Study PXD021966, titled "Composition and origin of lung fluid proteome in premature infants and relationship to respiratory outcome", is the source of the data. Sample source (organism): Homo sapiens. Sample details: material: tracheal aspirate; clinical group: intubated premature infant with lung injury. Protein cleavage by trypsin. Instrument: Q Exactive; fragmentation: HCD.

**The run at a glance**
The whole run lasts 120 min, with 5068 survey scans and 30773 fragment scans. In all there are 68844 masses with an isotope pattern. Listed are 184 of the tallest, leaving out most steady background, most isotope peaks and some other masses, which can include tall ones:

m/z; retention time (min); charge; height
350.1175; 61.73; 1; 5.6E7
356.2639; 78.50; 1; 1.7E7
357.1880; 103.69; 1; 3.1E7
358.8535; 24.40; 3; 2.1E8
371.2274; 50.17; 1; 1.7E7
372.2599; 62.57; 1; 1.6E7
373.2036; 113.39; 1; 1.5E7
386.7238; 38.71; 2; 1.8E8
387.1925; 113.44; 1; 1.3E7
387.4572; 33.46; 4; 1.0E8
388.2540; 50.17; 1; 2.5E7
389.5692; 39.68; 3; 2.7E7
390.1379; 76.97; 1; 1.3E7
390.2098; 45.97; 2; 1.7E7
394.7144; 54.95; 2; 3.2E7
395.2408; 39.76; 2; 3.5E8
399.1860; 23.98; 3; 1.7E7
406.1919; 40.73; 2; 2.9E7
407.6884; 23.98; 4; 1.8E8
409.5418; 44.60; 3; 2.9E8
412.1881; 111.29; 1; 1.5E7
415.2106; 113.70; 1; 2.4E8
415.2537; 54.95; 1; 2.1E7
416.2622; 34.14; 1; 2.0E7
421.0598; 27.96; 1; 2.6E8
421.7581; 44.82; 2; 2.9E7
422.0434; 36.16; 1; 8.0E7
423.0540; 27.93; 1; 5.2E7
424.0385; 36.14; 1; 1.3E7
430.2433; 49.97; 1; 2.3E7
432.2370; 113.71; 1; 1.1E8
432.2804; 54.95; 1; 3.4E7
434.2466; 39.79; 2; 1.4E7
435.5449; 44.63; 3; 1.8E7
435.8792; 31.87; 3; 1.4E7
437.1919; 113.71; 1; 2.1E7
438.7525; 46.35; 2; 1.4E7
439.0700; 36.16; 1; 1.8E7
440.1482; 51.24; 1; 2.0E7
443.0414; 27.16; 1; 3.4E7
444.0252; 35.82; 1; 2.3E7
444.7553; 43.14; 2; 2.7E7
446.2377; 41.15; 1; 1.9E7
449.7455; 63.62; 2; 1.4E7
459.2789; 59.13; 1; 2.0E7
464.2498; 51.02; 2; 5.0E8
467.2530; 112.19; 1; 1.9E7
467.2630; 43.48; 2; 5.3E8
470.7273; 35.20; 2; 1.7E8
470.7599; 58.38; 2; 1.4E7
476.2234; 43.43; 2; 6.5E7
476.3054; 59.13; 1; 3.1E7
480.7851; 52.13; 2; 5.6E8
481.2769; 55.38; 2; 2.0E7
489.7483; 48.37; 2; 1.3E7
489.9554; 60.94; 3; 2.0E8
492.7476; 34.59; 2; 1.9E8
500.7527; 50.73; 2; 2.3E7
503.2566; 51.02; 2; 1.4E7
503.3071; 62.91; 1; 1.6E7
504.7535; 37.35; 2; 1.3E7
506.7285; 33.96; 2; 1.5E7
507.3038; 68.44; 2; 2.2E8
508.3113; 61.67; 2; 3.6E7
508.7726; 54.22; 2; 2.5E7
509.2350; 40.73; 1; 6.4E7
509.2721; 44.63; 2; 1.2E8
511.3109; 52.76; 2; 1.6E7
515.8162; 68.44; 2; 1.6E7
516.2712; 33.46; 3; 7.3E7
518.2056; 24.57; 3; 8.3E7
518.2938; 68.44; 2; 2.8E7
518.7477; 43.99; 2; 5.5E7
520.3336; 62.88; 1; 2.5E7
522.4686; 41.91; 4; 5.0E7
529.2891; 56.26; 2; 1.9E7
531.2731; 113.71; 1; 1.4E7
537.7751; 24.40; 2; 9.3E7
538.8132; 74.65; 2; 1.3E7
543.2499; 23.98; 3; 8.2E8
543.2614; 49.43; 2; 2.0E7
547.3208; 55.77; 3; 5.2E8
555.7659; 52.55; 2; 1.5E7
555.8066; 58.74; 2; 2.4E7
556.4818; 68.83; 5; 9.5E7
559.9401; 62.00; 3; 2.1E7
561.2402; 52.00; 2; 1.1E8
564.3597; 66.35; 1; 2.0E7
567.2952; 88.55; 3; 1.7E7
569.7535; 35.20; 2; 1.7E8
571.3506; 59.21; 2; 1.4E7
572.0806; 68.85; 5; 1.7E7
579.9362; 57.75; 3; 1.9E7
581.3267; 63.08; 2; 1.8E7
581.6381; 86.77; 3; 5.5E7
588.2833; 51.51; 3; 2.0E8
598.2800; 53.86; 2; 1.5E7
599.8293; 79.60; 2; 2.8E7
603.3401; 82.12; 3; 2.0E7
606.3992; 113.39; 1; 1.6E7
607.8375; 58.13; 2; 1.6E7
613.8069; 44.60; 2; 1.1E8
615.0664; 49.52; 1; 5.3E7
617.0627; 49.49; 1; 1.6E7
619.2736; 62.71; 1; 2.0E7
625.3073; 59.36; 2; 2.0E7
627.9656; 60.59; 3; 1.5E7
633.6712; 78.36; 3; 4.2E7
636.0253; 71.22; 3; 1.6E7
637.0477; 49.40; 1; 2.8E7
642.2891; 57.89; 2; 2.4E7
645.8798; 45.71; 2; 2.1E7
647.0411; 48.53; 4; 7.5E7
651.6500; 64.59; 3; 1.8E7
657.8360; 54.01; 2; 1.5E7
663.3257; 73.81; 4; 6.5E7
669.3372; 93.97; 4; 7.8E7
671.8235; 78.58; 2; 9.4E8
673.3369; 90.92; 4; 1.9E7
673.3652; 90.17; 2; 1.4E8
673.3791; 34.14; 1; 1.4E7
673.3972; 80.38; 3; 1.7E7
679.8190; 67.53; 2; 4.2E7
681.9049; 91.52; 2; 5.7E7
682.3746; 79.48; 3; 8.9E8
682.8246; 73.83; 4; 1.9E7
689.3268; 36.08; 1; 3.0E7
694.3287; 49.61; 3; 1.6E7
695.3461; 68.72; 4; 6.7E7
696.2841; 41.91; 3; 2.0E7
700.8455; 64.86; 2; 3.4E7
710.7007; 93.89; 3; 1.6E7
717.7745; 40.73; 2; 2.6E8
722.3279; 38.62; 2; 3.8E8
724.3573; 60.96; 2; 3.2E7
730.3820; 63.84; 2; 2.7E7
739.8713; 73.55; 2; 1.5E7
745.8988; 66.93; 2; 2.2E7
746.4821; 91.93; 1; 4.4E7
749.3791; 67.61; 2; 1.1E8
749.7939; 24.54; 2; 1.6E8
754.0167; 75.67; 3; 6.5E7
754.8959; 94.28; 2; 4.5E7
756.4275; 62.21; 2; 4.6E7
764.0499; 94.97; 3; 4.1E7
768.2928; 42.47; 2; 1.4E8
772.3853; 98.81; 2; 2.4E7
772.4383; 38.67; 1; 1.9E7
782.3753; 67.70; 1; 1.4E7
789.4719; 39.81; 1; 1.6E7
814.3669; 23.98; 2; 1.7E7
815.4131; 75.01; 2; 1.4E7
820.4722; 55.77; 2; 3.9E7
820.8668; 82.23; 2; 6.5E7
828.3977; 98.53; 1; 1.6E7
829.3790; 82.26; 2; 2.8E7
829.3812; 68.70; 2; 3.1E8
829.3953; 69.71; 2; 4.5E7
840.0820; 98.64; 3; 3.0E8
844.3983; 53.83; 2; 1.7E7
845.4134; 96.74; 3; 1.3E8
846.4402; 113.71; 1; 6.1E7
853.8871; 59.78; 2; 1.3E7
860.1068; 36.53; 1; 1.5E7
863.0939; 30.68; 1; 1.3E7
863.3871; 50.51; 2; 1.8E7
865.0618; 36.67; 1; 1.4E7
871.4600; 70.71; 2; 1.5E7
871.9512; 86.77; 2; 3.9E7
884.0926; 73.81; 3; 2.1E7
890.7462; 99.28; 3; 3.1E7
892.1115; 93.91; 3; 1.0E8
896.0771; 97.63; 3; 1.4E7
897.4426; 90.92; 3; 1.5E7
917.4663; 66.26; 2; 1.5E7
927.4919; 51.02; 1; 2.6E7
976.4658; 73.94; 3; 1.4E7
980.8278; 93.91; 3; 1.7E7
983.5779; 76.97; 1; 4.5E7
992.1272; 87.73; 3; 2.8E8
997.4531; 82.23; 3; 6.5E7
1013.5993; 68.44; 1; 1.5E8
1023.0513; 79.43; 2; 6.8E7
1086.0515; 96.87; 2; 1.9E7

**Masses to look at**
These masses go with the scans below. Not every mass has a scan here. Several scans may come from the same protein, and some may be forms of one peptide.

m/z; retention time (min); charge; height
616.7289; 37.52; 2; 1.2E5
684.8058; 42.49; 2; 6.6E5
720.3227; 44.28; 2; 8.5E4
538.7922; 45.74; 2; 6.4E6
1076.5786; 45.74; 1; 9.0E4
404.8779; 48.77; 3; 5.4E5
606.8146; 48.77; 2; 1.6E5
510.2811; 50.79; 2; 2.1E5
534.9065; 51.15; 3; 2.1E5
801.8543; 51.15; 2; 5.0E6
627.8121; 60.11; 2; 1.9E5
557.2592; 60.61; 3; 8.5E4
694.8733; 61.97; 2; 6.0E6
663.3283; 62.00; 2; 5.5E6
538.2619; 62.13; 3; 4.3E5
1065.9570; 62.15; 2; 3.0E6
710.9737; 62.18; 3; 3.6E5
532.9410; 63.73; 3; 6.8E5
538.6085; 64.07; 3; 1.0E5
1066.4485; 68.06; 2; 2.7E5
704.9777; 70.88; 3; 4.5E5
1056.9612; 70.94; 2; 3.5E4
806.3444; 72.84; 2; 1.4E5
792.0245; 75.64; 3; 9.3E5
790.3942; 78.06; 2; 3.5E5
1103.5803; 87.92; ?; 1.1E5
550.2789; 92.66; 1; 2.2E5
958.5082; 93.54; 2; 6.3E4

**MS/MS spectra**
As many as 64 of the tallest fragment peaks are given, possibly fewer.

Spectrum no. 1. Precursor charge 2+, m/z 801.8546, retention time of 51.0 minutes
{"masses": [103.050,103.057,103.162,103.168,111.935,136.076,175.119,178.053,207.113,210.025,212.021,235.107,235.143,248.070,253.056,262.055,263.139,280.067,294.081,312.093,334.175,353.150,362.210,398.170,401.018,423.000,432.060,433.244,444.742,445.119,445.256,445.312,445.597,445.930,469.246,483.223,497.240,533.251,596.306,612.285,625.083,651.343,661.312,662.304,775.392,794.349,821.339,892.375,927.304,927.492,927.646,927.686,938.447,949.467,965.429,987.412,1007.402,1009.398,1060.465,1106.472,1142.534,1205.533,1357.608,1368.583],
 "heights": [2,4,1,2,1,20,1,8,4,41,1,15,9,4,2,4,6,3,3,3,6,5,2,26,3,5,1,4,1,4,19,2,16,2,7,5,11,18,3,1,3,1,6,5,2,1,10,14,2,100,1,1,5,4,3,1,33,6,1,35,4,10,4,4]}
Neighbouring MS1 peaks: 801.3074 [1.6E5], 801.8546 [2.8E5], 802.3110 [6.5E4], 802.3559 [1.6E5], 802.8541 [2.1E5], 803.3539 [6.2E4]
Putative peptide: YAYVVDAC[Carbamidomethyl]QPTC[Carbamidomethyl]R - firm, 99%
From: Mucin-5B (MUC5B, Q9HC84)
Fragment ions:
immonium Y 136.076
y1 175.119
a2 207.113
b2 235.107
internal AYV 334.175
internal YVV 362.210
b3 398.170
internal AYVV 433.244
a4 469.246
b4 497.240
y4 533.251
b5 596.306
y5 661.312
y6 821.339
y7 892.375
y8 1007.402
y9 1106.472
y10 1205.533
y11 1368.583

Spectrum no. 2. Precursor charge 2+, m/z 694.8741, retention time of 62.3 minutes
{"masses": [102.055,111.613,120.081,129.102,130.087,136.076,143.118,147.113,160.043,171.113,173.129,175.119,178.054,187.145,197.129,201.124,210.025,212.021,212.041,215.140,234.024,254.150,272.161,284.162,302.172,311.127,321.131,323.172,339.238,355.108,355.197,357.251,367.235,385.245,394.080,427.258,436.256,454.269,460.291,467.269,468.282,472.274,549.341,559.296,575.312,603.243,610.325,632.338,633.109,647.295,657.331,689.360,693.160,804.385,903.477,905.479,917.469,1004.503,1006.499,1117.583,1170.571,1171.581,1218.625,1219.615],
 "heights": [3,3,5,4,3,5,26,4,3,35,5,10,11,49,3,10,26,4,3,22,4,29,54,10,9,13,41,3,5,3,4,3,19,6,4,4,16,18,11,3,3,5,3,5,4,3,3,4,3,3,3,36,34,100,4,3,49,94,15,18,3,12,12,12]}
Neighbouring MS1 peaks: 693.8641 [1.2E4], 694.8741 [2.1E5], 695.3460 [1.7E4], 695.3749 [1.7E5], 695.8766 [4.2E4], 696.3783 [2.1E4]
Putative peptide: AVTLSLDGGDTAIR - firm, 99%
From: Mucin-5B (MUC5B, Q9HC84)
Fragment ions:
a2 143.118
b2 171.113
internal VT-CO 173.129
y1 175.119
internal TL-CO 187.145
internal TL-H2O 197.129
internal VT 201.124
internal TL 215.140
b3-H2O 254.150
b3 272.161
internal TLS-H2O 284.162
internal TLS 302.172
a4 357.251
b4-H2O 367.235
b4 385.245
b5-H2O 454.269
y4 460.291
b5 472.274
y11++ 559.296
y5 575.312
y6 632.338
y7 689.360
y8 804.385
y9 917.469
y10 1004.503
y11 1117.583
y12 1218.625

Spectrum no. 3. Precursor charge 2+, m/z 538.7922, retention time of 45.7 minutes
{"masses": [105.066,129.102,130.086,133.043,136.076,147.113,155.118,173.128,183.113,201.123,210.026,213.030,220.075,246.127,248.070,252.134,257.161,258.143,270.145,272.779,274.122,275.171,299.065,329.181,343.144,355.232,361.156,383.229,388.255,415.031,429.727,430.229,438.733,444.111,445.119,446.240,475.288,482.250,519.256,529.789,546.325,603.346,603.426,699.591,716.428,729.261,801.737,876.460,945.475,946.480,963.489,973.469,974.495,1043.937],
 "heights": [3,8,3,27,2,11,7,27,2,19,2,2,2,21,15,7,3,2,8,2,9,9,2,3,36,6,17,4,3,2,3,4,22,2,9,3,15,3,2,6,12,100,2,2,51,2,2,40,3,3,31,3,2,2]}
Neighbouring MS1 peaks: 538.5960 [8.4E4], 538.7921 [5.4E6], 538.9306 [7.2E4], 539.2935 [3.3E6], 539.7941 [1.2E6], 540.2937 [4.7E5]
Putative peptide: LSC[Carbamidomethyl]LGASLQK - firm, 99%
From: Mucin-5B (MUC5B, Q9HC84)
Fragment ions:
y1-H2O 129.102
y1-NH3 130.086
immonium C(cam) 133.043
y1 147.113
a2 173.128
b2-H2O 183.113
b2 201.123
internal SC[Carbamidomethyl]-CO 220.075
internal C[Carbamidomethyl]L-CO 246.127
internal SC[Carbamidomethyl] 248.070
y2-H2O 257.161
y2-NH3 258.143
internal C[Carbamidomethyl]L 274.122
y2 275.171
internal SLQ 329.181
b3-H2O 343.144
b3 361.156
y3 388.255
y8-H2O++ 429.727
y8++ 438.733
y4 475.288
y9++ 482.250
parent-H2O++ 529.789
y5 546.325
y6 603.346
y7 716.428
y8 876.460
y9-H2O 945.475
y9-H2O 13C 946.480
y9 963.489

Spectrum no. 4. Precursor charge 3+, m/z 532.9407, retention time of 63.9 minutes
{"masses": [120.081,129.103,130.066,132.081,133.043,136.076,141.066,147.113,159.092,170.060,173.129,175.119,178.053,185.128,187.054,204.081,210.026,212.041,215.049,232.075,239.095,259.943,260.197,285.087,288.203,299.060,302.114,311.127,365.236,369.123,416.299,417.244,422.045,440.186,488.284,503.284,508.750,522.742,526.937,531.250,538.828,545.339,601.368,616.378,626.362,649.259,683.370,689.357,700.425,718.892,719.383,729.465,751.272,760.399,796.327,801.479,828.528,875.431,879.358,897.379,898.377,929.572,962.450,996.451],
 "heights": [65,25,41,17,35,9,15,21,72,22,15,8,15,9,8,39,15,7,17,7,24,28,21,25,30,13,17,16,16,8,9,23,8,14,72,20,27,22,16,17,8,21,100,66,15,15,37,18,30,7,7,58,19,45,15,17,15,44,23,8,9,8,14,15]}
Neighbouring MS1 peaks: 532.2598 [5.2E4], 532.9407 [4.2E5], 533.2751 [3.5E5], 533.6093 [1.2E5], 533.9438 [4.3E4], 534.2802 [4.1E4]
Putative peptide: C[Carbamidomethyl]ADSSFTVLAELRK - firm, 98%
From: Mucin-5B (MUC5B, Q9HC84)
Fragment ions:
immonium F 120.081
y1-H2O 129.103
a1 133.043
y1 147.113
a2 204.081
b2 232.075
y6++ 365.236
y3 416.299
parent-H2O+++ 526.937
y9++ 538.828
y4 545.339
y5 616.378
y12++ 683.370
y13++ 718.892
y6 729.465
b7-H2O 751.272
y7 828.528
y8 929.572

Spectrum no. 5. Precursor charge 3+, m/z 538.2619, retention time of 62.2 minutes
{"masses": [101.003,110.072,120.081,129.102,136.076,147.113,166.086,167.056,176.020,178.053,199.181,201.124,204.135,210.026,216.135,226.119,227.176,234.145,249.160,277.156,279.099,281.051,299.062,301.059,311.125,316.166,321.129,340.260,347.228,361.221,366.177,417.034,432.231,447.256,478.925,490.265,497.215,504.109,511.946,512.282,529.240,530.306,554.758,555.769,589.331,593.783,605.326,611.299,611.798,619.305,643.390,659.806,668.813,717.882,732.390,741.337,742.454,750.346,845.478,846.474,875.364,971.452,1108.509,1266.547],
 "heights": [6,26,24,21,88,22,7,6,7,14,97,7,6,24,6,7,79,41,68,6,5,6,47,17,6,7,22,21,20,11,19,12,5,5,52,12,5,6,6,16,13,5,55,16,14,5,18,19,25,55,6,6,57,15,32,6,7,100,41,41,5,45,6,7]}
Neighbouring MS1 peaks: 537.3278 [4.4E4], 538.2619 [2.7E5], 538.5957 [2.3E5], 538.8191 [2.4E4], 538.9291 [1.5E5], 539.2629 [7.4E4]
Putative peptide: LYDLHGDCSYVLSK - firm, 99%
From: Mucin-5B (MUC5B, Q9HC84)
Fragment ions:
immonium H 110.072
y1-H2O 129.102
immonium Y 136.076
y1 147.113
y2-H2O 216.135
y2 234.145
a2 249.160
b2 277.156
y3 347.228
internal DLH 366.177
internal YDLH 529.240
y10++ 554.758
y11++ 611.299
y11++ 13C 611.798
y12-H2O++ 659.806
y12++ 668.813
y13-H2O++ 741.337
y13++ 750.346
y9 971.452
y10 1108.509
b11 1266.547

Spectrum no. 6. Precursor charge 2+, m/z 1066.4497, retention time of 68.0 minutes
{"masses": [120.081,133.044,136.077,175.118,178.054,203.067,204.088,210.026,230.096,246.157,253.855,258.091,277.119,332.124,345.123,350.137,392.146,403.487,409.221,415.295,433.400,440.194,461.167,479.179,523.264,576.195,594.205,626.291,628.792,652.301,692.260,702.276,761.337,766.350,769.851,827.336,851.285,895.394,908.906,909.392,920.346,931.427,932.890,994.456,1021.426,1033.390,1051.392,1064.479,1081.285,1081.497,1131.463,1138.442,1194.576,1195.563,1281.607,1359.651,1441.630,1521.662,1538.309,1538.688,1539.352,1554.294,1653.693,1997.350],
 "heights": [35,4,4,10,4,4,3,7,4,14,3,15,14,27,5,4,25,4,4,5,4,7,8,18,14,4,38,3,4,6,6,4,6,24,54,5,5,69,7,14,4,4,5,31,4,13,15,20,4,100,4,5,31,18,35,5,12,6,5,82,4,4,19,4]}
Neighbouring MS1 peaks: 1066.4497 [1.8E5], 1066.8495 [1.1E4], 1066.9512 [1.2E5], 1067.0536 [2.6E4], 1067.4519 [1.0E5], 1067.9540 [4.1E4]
Putative peptide: N[Deamidated]SFEDPC[Carbamidomethyl]SLSVENENYAR - firm, 99%
From: Mucin-5B (MUC5B, Q9HC84)
Fragment ions:
immonium F 120.081
immonium C(cam) 133.044
immonium Y 136.077
y1 175.118
b2 203.067
internal PC[Carbamidomethyl]-CO 230.096
y2 246.157
internal PC[Carbamidomethyl] 258.091
internal FE 277.119
b3-H2O 332.124
internal PC[Carbamidomethyl]S 345.123
b3 350.137
internal FED 392.146
y3 409.221
b4-H2O 461.167
b4 479.179
y4 523.264
b5-H2O 576.195
b5 594.205
y5 652.301
y13-NH3++ 761.337
y6 766.350
y13++ 769.851
b7 851.285
y7 895.394
y8 994.456
b9-H2O 1033.390
b9 1051.392
y9-NH3 1064.479
y9 1081.497
b10 1138.442
y10 1194.576
y11 1281.607
y12 1441.630
y13-NH3 1521.662
y13 1538.688
y14 1653.693

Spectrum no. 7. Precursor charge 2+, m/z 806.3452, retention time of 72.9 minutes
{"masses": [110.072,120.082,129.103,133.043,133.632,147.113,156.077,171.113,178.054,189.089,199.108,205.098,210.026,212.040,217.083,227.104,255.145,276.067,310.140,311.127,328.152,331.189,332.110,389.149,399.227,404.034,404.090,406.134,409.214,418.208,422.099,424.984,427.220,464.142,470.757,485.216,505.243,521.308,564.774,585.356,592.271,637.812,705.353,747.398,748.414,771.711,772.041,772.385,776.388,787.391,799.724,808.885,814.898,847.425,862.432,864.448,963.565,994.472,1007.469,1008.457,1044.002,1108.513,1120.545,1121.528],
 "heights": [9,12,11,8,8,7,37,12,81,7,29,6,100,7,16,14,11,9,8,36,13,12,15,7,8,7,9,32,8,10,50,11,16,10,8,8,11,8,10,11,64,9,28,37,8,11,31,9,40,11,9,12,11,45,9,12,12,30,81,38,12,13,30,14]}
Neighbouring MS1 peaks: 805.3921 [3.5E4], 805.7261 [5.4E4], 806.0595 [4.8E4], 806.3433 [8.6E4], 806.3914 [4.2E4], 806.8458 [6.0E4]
Putative peptide: SEDC[Carbamidomethyl]LC[Carbamidomethyl]AALSSYVH - firm, 99%
From: Mucin-5B (MUC5B, Q9HC84) (or a close relative)
Fragment ions:
immonium H 110.072
immonium C(cam) 133.043
y1 156.077
a2 189.089
b2 217.083
y2 255.145
b3 332.110
internal DC[Carbamidomethyl]L 389.149
y3 418.208
y4 505.243
y5 592.271
y6 705.353
y7 776.388
y8 847.425
y9 1007.469
y10 1120.545

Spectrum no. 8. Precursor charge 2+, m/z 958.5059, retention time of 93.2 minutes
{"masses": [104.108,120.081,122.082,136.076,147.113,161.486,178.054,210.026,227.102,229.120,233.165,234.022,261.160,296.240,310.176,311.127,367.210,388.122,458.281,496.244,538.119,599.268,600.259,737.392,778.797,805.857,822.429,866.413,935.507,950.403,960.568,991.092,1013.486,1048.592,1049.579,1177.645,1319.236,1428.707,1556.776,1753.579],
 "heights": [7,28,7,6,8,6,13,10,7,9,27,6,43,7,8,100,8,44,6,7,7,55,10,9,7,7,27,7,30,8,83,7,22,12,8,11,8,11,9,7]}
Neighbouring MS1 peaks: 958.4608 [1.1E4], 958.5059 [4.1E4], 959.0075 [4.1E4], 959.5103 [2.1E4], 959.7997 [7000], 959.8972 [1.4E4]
Putative peptide: LFVESYELILQEGTFK - good, 90%
From: Mucin-5B (MUC5B, Q9HC84)
Fragment ions:
immonium F 120.081
immonium Y 136.076
y1 147.113
a2 233.165
b2 261.160
y7 822.429
y8 935.507
y9 1048.592
y10 1177.645
y13 1556.776

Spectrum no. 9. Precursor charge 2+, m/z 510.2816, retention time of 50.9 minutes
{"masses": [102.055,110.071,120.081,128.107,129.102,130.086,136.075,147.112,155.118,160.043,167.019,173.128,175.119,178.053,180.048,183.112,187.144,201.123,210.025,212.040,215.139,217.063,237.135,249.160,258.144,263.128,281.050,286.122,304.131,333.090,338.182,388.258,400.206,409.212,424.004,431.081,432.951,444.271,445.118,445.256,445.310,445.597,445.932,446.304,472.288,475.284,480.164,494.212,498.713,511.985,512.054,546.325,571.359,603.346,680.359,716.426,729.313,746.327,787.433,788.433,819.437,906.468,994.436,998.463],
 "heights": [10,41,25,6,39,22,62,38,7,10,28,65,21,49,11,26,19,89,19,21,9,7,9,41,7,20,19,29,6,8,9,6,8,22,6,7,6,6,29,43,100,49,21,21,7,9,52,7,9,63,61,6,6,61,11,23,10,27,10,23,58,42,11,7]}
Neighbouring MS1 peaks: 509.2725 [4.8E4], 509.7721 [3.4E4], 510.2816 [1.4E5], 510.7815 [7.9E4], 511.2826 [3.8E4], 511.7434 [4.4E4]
Against scan 3, this peptide measures about 57.02 Da lighter. Recurring here: scan 3's b2, y1, y3, y4, y5, y6 and y7. Moved by the same mass: scan 3's b3 to 304.131, y8 to 819.437, y9 to 906.468.
Putative peptide: LSCLGASLQK - firm, 99%
From: Mucin-5B (MUC5B, Q9HC84)
Fragment ions:
y1-H2O 129.102
y1-NH3 130.086
y1 147.112
a2 173.128
b2-H2O 183.112
b2 201.123
y2-NH3 258.144
b3-H2O 286.122
b3 304.131
y3 388.258
y4 475.284
y5 546.325
y6 603.346
y7 716.426
y8 819.437
y9 906.468

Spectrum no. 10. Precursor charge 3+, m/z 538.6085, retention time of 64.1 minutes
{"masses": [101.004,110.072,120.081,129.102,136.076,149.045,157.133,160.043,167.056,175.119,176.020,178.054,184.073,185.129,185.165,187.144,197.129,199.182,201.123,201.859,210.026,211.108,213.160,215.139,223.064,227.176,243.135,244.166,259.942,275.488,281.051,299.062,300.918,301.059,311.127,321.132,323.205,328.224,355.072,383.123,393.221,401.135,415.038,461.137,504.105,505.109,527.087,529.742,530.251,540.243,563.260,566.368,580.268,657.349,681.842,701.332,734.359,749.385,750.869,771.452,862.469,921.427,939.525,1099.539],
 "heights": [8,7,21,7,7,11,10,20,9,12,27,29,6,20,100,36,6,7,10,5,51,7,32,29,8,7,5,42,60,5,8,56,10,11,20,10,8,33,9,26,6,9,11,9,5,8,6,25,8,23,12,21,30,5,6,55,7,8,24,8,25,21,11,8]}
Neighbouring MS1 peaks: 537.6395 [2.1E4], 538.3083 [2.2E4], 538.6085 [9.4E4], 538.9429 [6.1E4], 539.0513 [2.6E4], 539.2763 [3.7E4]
Putative peptide: LVIETHGMAVSWDR - firm, 99%
From: Mucin-5B (MUC5B, Q9HC84)
Fragment ions:
immonium H 110.072
y1 175.119
a2 185.165
b2 213.160
y9++ 529.742
y4 563.260
y10++ 580.268
y12++ 701.332
y13++ 750.869
y8 921.427

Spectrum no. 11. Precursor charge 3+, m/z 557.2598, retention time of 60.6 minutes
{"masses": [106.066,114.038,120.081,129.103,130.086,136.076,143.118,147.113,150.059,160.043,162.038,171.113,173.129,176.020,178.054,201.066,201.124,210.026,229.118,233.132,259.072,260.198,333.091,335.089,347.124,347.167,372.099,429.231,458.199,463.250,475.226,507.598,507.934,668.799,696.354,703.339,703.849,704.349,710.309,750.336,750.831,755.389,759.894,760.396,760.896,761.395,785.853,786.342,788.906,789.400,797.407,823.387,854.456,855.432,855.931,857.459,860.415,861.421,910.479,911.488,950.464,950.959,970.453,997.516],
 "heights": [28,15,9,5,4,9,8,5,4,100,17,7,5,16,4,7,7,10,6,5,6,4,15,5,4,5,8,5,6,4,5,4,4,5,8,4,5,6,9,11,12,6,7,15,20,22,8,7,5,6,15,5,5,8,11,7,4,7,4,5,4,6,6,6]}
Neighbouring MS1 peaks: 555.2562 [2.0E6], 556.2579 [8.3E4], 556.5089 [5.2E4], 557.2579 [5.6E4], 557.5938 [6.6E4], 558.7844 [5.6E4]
Putative peptide: VAYGDGHFITFDGDR - good, 90%
From: Mucin-5B (MUC5B, Q9HC84)
Fragment ions:
immonium F 120.081
immonium Y 136.076
a2 143.118
b2 171.113
y3 347.167
y12++ 668.799
y6 710.309
y13++ 750.336
y13++ 13C 750.831
y14++ 785.853
y7 823.387
y8 970.453

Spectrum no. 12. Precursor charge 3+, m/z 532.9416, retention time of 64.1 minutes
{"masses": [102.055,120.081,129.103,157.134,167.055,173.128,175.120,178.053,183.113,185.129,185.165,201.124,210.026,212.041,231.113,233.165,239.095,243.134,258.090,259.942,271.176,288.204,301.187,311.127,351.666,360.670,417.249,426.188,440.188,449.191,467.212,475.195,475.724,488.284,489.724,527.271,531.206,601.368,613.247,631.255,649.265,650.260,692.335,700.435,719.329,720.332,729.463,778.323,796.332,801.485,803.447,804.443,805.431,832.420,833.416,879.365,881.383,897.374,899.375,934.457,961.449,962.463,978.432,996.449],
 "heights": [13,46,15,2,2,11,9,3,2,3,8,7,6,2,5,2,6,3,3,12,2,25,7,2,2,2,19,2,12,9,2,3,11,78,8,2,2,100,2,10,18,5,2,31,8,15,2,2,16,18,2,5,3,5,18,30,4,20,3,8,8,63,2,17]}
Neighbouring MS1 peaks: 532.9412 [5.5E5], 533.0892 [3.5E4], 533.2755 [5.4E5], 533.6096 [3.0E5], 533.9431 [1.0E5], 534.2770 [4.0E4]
Putative peptide: KC[Carbamidomethyl]ADSSFTVLAELR - firm, 99%
From: Mucin-5B (MUC5B, Q9HC84)
Fragment ions:
immonium E 102.055
immonium F 120.081
internal LA-CO 157.134
internal TV-CO 173.128
y1 175.120
internal TV-H2O 183.113
internal LA 185.129
internal TV 201.124
internal EL 243.134
y2-NH3 271.176
y2 288.204
y5++ 301.187
y3 417.249
b8-H2O++ 440.188
b8++ 449.191
b4 475.195
y4 488.284
b9-H2O++ 489.724
parent-NH3+++ 527.271
y5 601.368
b6-H2O 631.255
b6 649.265
y6 700.435
b7-H2O 778.323
b7 796.332
y7 801.485
b8-H2O 879.365
b8 897.374
b9-H2O 978.432
b9 996.449

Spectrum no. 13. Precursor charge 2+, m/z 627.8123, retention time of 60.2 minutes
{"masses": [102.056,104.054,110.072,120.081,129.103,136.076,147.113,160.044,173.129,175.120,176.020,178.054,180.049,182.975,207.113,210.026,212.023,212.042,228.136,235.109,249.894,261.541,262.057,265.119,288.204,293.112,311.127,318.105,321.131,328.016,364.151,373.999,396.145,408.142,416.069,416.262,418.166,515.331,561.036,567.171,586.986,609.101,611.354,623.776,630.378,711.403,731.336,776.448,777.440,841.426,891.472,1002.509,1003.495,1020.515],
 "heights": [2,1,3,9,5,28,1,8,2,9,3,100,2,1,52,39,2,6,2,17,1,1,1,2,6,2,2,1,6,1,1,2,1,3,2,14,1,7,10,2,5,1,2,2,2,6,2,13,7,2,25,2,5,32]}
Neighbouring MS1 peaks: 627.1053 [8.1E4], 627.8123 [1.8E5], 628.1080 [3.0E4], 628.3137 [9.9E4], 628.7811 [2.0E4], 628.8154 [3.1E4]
Putative peptide: AYEDFNVQLR - firm, 99%
From: Mucin-5B (MUC5B, Q9HC84)
Fragment ions:
immonium E 102.056
immonium F 120.081
immonium Y 136.076
y1 175.120
a2 207.113
internal VQ 228.136
b2 235.109
internal YE-CO 265.119
y2 288.204
internal YE 293.112
b3 364.151
internal YED 408.142
y3 416.262
y4 515.331
y6 776.448
y7 891.472
y8-H2O 1002.509
y8-NH3 1003.495
y8 1020.515

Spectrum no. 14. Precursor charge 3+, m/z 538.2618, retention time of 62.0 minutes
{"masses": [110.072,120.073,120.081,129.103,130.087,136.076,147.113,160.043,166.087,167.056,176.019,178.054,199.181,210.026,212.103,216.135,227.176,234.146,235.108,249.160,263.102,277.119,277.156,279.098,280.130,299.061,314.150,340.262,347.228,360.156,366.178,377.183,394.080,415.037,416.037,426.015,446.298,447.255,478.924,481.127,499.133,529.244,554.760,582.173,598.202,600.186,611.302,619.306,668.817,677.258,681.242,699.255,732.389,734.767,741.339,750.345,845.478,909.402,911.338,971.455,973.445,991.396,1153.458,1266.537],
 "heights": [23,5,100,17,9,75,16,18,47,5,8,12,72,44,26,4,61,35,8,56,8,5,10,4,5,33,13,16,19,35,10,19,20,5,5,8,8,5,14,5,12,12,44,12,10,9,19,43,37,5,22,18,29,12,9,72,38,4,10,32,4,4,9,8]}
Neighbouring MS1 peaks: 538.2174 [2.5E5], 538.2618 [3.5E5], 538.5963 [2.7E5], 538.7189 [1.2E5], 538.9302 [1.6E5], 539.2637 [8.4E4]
Same precursor as scan 5 and at about the same time. The peaks in common include scan 5's y1, y2, y3, y9, y10++, y11++, y12++ and y13++.
Putative peptide: LYDLHGDCSYVLSK - firm, 99%
From: Mucin-5B (MUC5B, Q9HC84)
Fragment ions:
immonium H 110.072
y1-H2O 129.103
y1-NH3 130.087
immonium Y 136.076
y1 147.113
y2-H2O 216.135
y2 234.146
a2 249.160
b2 277.156
y3 347.228
internal DLH 366.178
y4 446.298
internal YDLH 529.244
y10++ 554.760
y11++ 611.302
y12++ 668.817
y13-H2O++ 741.339
y13++ 750.345
y9 971.455
b11 1266.537

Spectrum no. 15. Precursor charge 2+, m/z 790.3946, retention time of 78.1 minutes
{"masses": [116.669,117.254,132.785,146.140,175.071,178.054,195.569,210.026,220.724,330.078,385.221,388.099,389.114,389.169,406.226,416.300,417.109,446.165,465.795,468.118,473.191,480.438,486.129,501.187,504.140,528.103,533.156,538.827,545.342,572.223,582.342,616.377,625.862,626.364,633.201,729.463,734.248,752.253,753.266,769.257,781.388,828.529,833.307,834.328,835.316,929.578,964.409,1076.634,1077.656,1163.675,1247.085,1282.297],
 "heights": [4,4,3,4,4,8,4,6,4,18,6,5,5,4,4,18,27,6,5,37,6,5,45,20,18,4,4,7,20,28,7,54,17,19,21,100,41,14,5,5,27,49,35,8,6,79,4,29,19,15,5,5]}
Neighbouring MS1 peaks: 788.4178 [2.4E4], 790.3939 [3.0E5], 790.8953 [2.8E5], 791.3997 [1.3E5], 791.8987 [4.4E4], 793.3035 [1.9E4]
Compared with scan 4, the neutral mass is about 17.03 Da lighter. The peaks in common include scan 4's y3, y4, y5, y6, y7, y8 and y9++.
Putative peptide: C[Pyro-carbamidomethyl]ADSSFTVLAELRK - fair, 70%; alternatively another sequence or form - speculative, 30%
From: Mucin-5B (MUC5B, Q9HC84), if the peptide is right
Fragment ions:
internal SS 175.071
b3 330.078
a4 389.114
y3 416.300
b4 417.109
b5-H2O 486.129
b5 504.140
y9++ 538.827
y4 545.342
y10++ 582.342
y5 616.377
y11++ 625.862
y11++ 13C 626.364
b6-H2O 633.201
y6 729.463
b7-H2O 734.248
b7 752.253
parent-H2O++ 781.388
y7 828.529
b8-H2O 833.307
y8 929.578
b9 964.409
y9 1076.634
y10 1163.675

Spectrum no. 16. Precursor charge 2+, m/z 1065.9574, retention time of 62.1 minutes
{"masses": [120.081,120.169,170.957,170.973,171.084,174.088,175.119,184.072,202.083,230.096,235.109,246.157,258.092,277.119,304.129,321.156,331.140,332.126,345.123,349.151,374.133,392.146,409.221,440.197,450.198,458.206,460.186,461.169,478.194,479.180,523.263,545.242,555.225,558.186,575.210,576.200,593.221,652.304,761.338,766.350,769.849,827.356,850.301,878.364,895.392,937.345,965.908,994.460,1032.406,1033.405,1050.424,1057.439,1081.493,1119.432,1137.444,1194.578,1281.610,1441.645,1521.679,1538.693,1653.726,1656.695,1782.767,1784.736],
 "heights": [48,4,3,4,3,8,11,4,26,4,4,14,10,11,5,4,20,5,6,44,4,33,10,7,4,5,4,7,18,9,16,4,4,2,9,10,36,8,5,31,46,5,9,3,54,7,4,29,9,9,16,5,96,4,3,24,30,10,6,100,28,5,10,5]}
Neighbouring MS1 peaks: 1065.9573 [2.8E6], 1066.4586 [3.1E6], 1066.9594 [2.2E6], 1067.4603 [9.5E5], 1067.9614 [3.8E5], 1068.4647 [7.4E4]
Relative to scan 6, this peptide measures about 0.98 Da lighter. Shared peaks include that scan's y8, y9, y10, y11, y12, y13, y13++ and y14. Moved by the same mass: that scan's b2 to 202.083, b3 to 349.151, b4 to 478.194, b5 to 593.221, b7 to 850.301.
Putative peptide: NSFEDPC[Carbamidomethyl]SLSVENENYAR - firm, 99%
From: Mucin-5B (MUC5B, Q9HC84)
Fragment ions:
immonium F 120.081
a2 174.088
y1 175.119
b2-H2O 184.072
b2 202.083
internal PC[Carbamidomethyl]-CO 230.096
internal SF 235.109
y2 246.157
internal PC[Carbamidomethyl] 258.092
internal FE 277.119
a3 321.156
b3-H2O 331.140
b3-NH3 332.126
internal PC[Carbamidomethyl]S 345.123
b3 349.151
internal FED-H2O 374.133
internal FED 392.146
y3 409.221
a4 450.198
internal PC[Carbamidomethyl]SL 458.206
b4-H2O 460.186
b4-NH3 461.169
b4 478.194
internal SFED 479.180
y4 523.263
internal PC[Carbamidomethyl]SLS 545.242
b5-H2O 575.210
b5-NH3 576.200
b5 593.221
y5 652.304
y13-NH3++ 761.338
y6 766.350
y13++ 769.849
b7 850.301
y7-NH3 878.364
y7 895.392
b8 937.345
y8 994.460
b9-H2O 1032.406
b9-H2O 13C 1033.405
b9 1050.424
parent-NH3++ 1057.439
y9 1081.493
b10 1137.444
y10 1194.578
y11 1281.610
y12 1441.645
y13-NH3 1521.679
y13 1538.693
y14 1653.726
y15 1782.767

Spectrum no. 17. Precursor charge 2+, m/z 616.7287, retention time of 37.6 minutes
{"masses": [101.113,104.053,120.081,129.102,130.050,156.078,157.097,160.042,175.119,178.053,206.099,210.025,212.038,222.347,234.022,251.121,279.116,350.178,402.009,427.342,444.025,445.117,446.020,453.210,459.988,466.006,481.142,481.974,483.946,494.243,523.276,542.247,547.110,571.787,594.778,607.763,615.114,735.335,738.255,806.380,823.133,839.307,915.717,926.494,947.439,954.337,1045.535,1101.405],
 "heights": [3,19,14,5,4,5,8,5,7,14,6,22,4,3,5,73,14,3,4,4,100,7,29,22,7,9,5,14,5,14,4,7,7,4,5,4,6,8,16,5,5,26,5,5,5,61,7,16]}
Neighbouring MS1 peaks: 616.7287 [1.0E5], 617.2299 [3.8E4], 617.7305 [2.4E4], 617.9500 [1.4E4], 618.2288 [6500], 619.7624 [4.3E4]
Putative peptide: MFDTC[Carbamidomethyl]NC[Carbamidomethyl]ER - firm, 99%
From: Mucin-5B (MUC5B, Q9HC84) (or a close relative)
Fragment ions:
immonium M 104.053
immonium F 120.081
y1 175.119
a2 251.121
b2 279.116
y5 738.255
y6 839.307
y7 954.337
y8 1101.405

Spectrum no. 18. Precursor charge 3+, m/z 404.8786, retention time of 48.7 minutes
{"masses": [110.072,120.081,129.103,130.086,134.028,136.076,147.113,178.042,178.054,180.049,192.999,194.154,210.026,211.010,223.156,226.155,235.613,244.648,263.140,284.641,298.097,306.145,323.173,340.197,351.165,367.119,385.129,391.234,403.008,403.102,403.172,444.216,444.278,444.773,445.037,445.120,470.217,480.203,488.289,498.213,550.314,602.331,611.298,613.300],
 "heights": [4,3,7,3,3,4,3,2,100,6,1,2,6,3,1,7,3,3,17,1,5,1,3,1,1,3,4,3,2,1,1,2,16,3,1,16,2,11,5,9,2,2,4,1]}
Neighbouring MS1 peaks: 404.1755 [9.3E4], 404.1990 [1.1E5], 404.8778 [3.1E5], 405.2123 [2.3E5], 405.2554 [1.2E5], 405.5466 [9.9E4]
Putative peptide: C[Carbamidomethyl]HSIINPKPF - firm, 99%
From: Mucin-5B (MUC5B, Q9HC84)
Fragment ions:
immonium H 110.072
immonium F 120.081
y4++ 244.648
y2 263.140
b2 298.097
internal NPK 340.197
b3-H2O 367.119
b3 385.129
y3 391.234
a4 470.217
b4-H2O 480.203
y4 488.289
b4 498.213
y5 602.331
b5 611.298

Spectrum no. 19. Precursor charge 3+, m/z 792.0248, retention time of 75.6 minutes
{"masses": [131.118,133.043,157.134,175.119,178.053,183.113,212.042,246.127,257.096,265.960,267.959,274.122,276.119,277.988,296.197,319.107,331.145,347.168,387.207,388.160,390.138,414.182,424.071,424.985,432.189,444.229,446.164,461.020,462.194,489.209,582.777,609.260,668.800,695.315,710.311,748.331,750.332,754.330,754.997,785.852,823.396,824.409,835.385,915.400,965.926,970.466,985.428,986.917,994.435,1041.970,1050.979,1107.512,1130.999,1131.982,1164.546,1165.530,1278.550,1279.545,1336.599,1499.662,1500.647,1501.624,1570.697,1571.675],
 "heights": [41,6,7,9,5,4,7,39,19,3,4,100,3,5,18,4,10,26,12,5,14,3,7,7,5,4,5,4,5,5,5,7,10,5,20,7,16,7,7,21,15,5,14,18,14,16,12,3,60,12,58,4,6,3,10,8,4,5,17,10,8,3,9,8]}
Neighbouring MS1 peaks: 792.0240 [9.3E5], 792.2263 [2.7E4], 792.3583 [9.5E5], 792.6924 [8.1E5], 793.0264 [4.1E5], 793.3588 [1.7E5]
Against scan 11, this peptide measures about 704.30 Da heavier. Shared peaks include that scan's y3, y6, y7, y8, y12++, y13++ and y14++.
Putative peptide: LC[Carbamidomethyl]LGTC[Carbamidomethyl]VAYGDGHFITFDGDR - firm, 99%
From: Mucin-5B (MUC5B, Q9HC84)
Fragment ions:
immonium C(cam) 133.043
y1 175.119
a2 246.127
b2 274.122
internal GTC[Carbamidomethyl] 319.107
internal C[Carbamidomethyl]LG 331.145
y3 347.168
b3 387.207
internal C[Carbamidomethyl]LGT 432.189
b4 444.229
y4 462.194
y10++ 582.777
y5 609.260
y12++ 668.800
y6 710.311
y13++ 750.332
y20+++ 754.330
y14++ 785.852
y7 823.396
y15++ 835.385
y16++ 915.400
y17++ 965.926
y8 970.466
y18-H2O++ 985.428
y18++ 994.435
y19-H2O++ 1041.970
y19++ 1050.979
y20++ 1130.999
y10 1164.546
y12 1336.599
y13 1499.662
y14 1570.697

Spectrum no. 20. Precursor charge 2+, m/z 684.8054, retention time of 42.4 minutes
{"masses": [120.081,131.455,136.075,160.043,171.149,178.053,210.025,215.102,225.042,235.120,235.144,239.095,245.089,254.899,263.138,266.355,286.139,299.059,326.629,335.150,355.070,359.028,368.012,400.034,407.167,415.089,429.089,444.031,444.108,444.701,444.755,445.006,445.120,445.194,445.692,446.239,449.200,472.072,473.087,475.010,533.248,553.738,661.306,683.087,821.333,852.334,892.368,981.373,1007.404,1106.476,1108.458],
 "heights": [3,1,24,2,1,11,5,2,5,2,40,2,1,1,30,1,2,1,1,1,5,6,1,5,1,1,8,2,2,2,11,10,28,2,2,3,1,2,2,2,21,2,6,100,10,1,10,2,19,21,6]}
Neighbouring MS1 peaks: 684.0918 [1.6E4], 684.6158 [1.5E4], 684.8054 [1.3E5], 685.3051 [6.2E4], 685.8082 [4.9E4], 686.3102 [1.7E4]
Against scan 1, the neutral mass is about 234.10 Da lighter. Recurring here: that scan's y4, y5, y6, y7, y8 and y9. Moved by the same mass: scan 1's b4 to 263.138 (b2 here).
Putative peptide: YVVDAC[Carbamidomethyl]QPTC[Carbamidomethyl]R - firm, 99%
From: Mucin-5B (MUC5B, Q9HC84)
Fragment ions:
immonium Y 136.075
internal VD 215.102
a2 235.144
b2 263.138
internal VDA 286.139
y2 335.150
y4 533.248
y9++ 553.738
y5 661.306
y6 821.333
y7 892.368
y8 1007.404
y9 1106.476

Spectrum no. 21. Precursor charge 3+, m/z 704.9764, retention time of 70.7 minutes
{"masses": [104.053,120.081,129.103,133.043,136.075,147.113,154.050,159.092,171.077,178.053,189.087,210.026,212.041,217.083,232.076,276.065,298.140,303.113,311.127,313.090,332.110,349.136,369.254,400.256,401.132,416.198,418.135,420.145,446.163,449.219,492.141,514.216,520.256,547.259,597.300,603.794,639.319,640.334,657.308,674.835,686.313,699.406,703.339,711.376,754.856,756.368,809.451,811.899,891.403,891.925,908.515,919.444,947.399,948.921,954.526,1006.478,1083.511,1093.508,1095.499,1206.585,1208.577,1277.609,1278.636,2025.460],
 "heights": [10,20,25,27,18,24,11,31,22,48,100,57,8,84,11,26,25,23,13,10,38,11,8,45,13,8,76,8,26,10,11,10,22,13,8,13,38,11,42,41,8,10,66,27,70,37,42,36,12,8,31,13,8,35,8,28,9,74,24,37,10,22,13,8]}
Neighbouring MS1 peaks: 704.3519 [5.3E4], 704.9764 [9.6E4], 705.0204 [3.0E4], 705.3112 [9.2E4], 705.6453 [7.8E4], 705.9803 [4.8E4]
Compared with scan 7, this peptide measures about 501.23 Da heavier. Shared peaks include that scan's b2 and b3. Shifted by that mass: scan 7's y1 to 657.308 (y6 here), y2 to 756.368 (y7 here), y3 to 919.444 (y8 here), y4 to 1006.478 (y9 here), y5 to 1093.508 (y10 here).
Putative peptide: SEDC[Carbamidomethyl]LC[Carbamidomethyl]AALSSYVHAC[Carbamidomethyl]AAK - firm, 99%
From: Mucin-5B (MUC5B, Q9HC84) (or a close relative)
Fragment ions:
y1-H2O 129.103
immonium C(cam) 133.043
immonium Y 136.075
y1 147.113
a2 189.087
b2 217.083
internal C[Carbamidomethyl]A 232.076
internal DC[Carbamidomethyl] 276.065
internal C[Carbamidomethyl]AA 303.113
b3 332.110
internal LC[Carbamidomethyl]AA 416.198
y4 449.219
b4 492.141
y5 520.256
y10++ 547.259
y11++ 603.794
y12++ 639.319
y6 657.308
y13++ 674.835
y14++ 754.856
y7 756.368
y16++ 891.403
y8 919.444
y17++ 948.921
y9 1006.478
y10 1093.508
y11 1206.585
y12 1277.609

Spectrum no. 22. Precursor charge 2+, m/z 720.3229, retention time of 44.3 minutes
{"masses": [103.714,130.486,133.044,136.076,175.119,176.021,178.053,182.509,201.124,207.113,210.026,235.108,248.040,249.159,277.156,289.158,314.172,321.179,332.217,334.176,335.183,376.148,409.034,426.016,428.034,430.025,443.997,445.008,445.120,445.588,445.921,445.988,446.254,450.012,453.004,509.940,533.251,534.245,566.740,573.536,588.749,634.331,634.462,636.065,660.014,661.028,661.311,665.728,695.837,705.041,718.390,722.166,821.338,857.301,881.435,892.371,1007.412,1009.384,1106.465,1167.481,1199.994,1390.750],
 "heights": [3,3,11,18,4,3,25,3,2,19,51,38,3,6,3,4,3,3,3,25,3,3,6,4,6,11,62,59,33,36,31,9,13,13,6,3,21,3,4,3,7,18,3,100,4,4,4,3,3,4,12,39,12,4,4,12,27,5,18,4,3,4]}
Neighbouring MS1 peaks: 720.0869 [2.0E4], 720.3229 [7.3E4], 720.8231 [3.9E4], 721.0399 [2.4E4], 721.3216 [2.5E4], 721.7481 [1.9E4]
Against scan 20, this peptide measures about 71.04 Da heavier. Shared peaks include scan 20's y4, y5, y6, y7, y8 and y9. Shifted by that mass: scan 20's b2 to 334.176 (b3 here).
Putative peptide: AYVVDAC[Carbamidomethyl]QPTC[Carbamidomethyl]R - firm, 99%
From: Mucin-5B (MUC5B, Q9HC84)
Fragment ions:
immonium C(cam) 133.044
immonium Y 136.076
y1 175.119
a2 207.113
b2 235.108
internal VVD 314.172
b3 334.176
y4 533.251
y5 661.311
y6 821.338
y7 892.371
y8 1007.412
y9 1106.465

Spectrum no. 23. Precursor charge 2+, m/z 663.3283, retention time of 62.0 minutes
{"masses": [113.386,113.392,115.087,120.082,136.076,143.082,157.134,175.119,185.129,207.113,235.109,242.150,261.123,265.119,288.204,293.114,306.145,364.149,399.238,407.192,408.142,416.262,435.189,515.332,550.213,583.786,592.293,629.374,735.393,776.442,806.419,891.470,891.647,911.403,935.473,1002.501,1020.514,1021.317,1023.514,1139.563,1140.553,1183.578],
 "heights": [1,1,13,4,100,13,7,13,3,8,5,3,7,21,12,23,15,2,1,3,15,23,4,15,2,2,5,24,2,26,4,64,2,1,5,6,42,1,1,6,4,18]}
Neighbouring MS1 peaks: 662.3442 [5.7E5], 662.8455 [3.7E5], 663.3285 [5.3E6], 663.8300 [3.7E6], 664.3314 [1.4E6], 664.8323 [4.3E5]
Against scan 13, this peptide measures about 71.03 Da heavier. Recurring here: that scan's y1, y2, y3, y4, y6, y7 and y8. Shifted by that mass: scan 13's b2 to 306.145 (b3 here), b3 to 435.189 (b4 here).
Putative peptide: AAYEDFNVQLR - firm, 99%
From: Mucin-5B (MUC5B, Q9HC84)
Fragment ions:
a2 115.087
immonium F 120.082
immonium Y 136.076
b2 143.082
y1 175.119
internal AY-CO 207.113
internal AY 235.109
internal YE-CO 265.119
y2 288.204
internal YE 293.114
b3 306.145
internal AYE 364.149
y3-NH3 399.238
a4 407.192
internal YED 408.142
y3 416.262
b4 435.189
y4 515.332
b5 550.213
y9++ 592.293
y5 629.374
y6 776.442
y7 891.470
y8-H2O 1002.501
y8 1020.514
y9 1183.578
Probable second peptide in the scan: ALGFEAAESSLTK, 2+, precursor 662.34. Ions: b2 185.129, b3 242.150, y7 735.393, y9 935.473, y11 1139.563

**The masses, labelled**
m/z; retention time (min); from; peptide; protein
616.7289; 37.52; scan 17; MFDTC[Carbamidomethyl]NC[Carbamidomethyl]ER; MUC5B (or a close relative)
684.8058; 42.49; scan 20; YVVDAC[Carbamidomethyl]QPTC[Carbamidomethyl]R; MUC5B
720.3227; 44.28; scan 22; AYVVDAC[Carbamidomethyl]QPTC[Carbamidomethyl]R; MUC5B
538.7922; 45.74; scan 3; LSC[Carbamidomethyl]LGASLQK; MUC5B
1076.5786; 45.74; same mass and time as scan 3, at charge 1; LSC[Carbamidomethyl]LGASLQK; MUC5B
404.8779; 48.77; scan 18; C[Carbamidomethyl]HSIINPKPF; MUC5B
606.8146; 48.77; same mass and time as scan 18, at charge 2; C[Carbamidomethyl]HSIINPKPF; MUC5B
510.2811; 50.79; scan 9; LSCLGASLQK; MUC5B
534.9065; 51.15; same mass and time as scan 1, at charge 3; YAYVVDAC[Carbamidomethyl]QPTC[Carbamidomethyl]R; MUC5B
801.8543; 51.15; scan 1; YAYVVDAC[Carbamidomethyl]QPTC[Carbamidomethyl]R; MUC5B
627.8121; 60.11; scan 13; AYEDFNVQLR; MUC5B
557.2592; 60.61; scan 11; VAYGDGHFITFDGDR; MUC5B
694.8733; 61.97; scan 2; AVTLSLDGGDTAIR; MUC5B
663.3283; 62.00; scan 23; AAYEDFNVQLR; MUC5B
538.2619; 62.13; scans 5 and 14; LYDLHGDCSYVLSK; MUC5B
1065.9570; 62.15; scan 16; NSFEDPC[Carbamidomethyl]SLSVENENYAR; MUC5B
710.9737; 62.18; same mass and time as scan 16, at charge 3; NSFEDPC[Carbamidomethyl]SLSVENENYAR; MUC5B
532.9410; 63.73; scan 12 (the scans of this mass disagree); KC[Carbamidomethyl]ADSSFTVLAELR; MUC5B
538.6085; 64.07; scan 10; LVIETHGMAVSWDR; MUC5B
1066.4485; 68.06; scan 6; N[Deamidated]SFEDPC[Carbamidomethyl]SLSVENENYAR; MUC5B
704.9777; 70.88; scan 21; SEDC[Carbamidomethyl]LC[Carbamidomethyl]AALSSYVHAC[Carbamidomethyl]AAK; MUC5B (or a close relative)
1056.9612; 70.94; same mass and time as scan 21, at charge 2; SEDC[Carbamidomethyl]LC[Carbamidomethyl]AALSSYVHAC[Carbamidomethyl]AAK; MUC5B (or a close relative)
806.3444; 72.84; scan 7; SEDC[Carbamidomethyl]LC[Carbamidomethyl]AALSSYVH; MUC5B (or a close relative)
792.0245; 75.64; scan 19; LC[Carbamidomethyl]LGTC[Carbamidomethyl]VAYGDGHFITFDGDR; MUC5B
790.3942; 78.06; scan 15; C[Pyro-carbamidomethyl]ADSSFTVLAELRK (uncertain); MUC5B, if the peptide is right
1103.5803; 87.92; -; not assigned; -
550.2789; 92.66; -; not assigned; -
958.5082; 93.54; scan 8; LFVESYELILQEGTFK; MUC5B

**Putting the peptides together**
- Scans 1, 2, 3, 4, 5, 6, 7, 8, 9, 10, 11, 12, 13, 14, 16, 17, 18, 19, 20, 21, 22 and 23: 19 peptides of Mucin-5B (MUC5B, Q9HC84). These scans cover residues 109-119, 440-468, 480-493, 602-619, 635-644, 649-676, 701-713, 781-790, 890-910, 957-972 and 993-1006 of its 5762 residues. 3 of the peptides could also come from a close relative. Scan 15 may belong here too.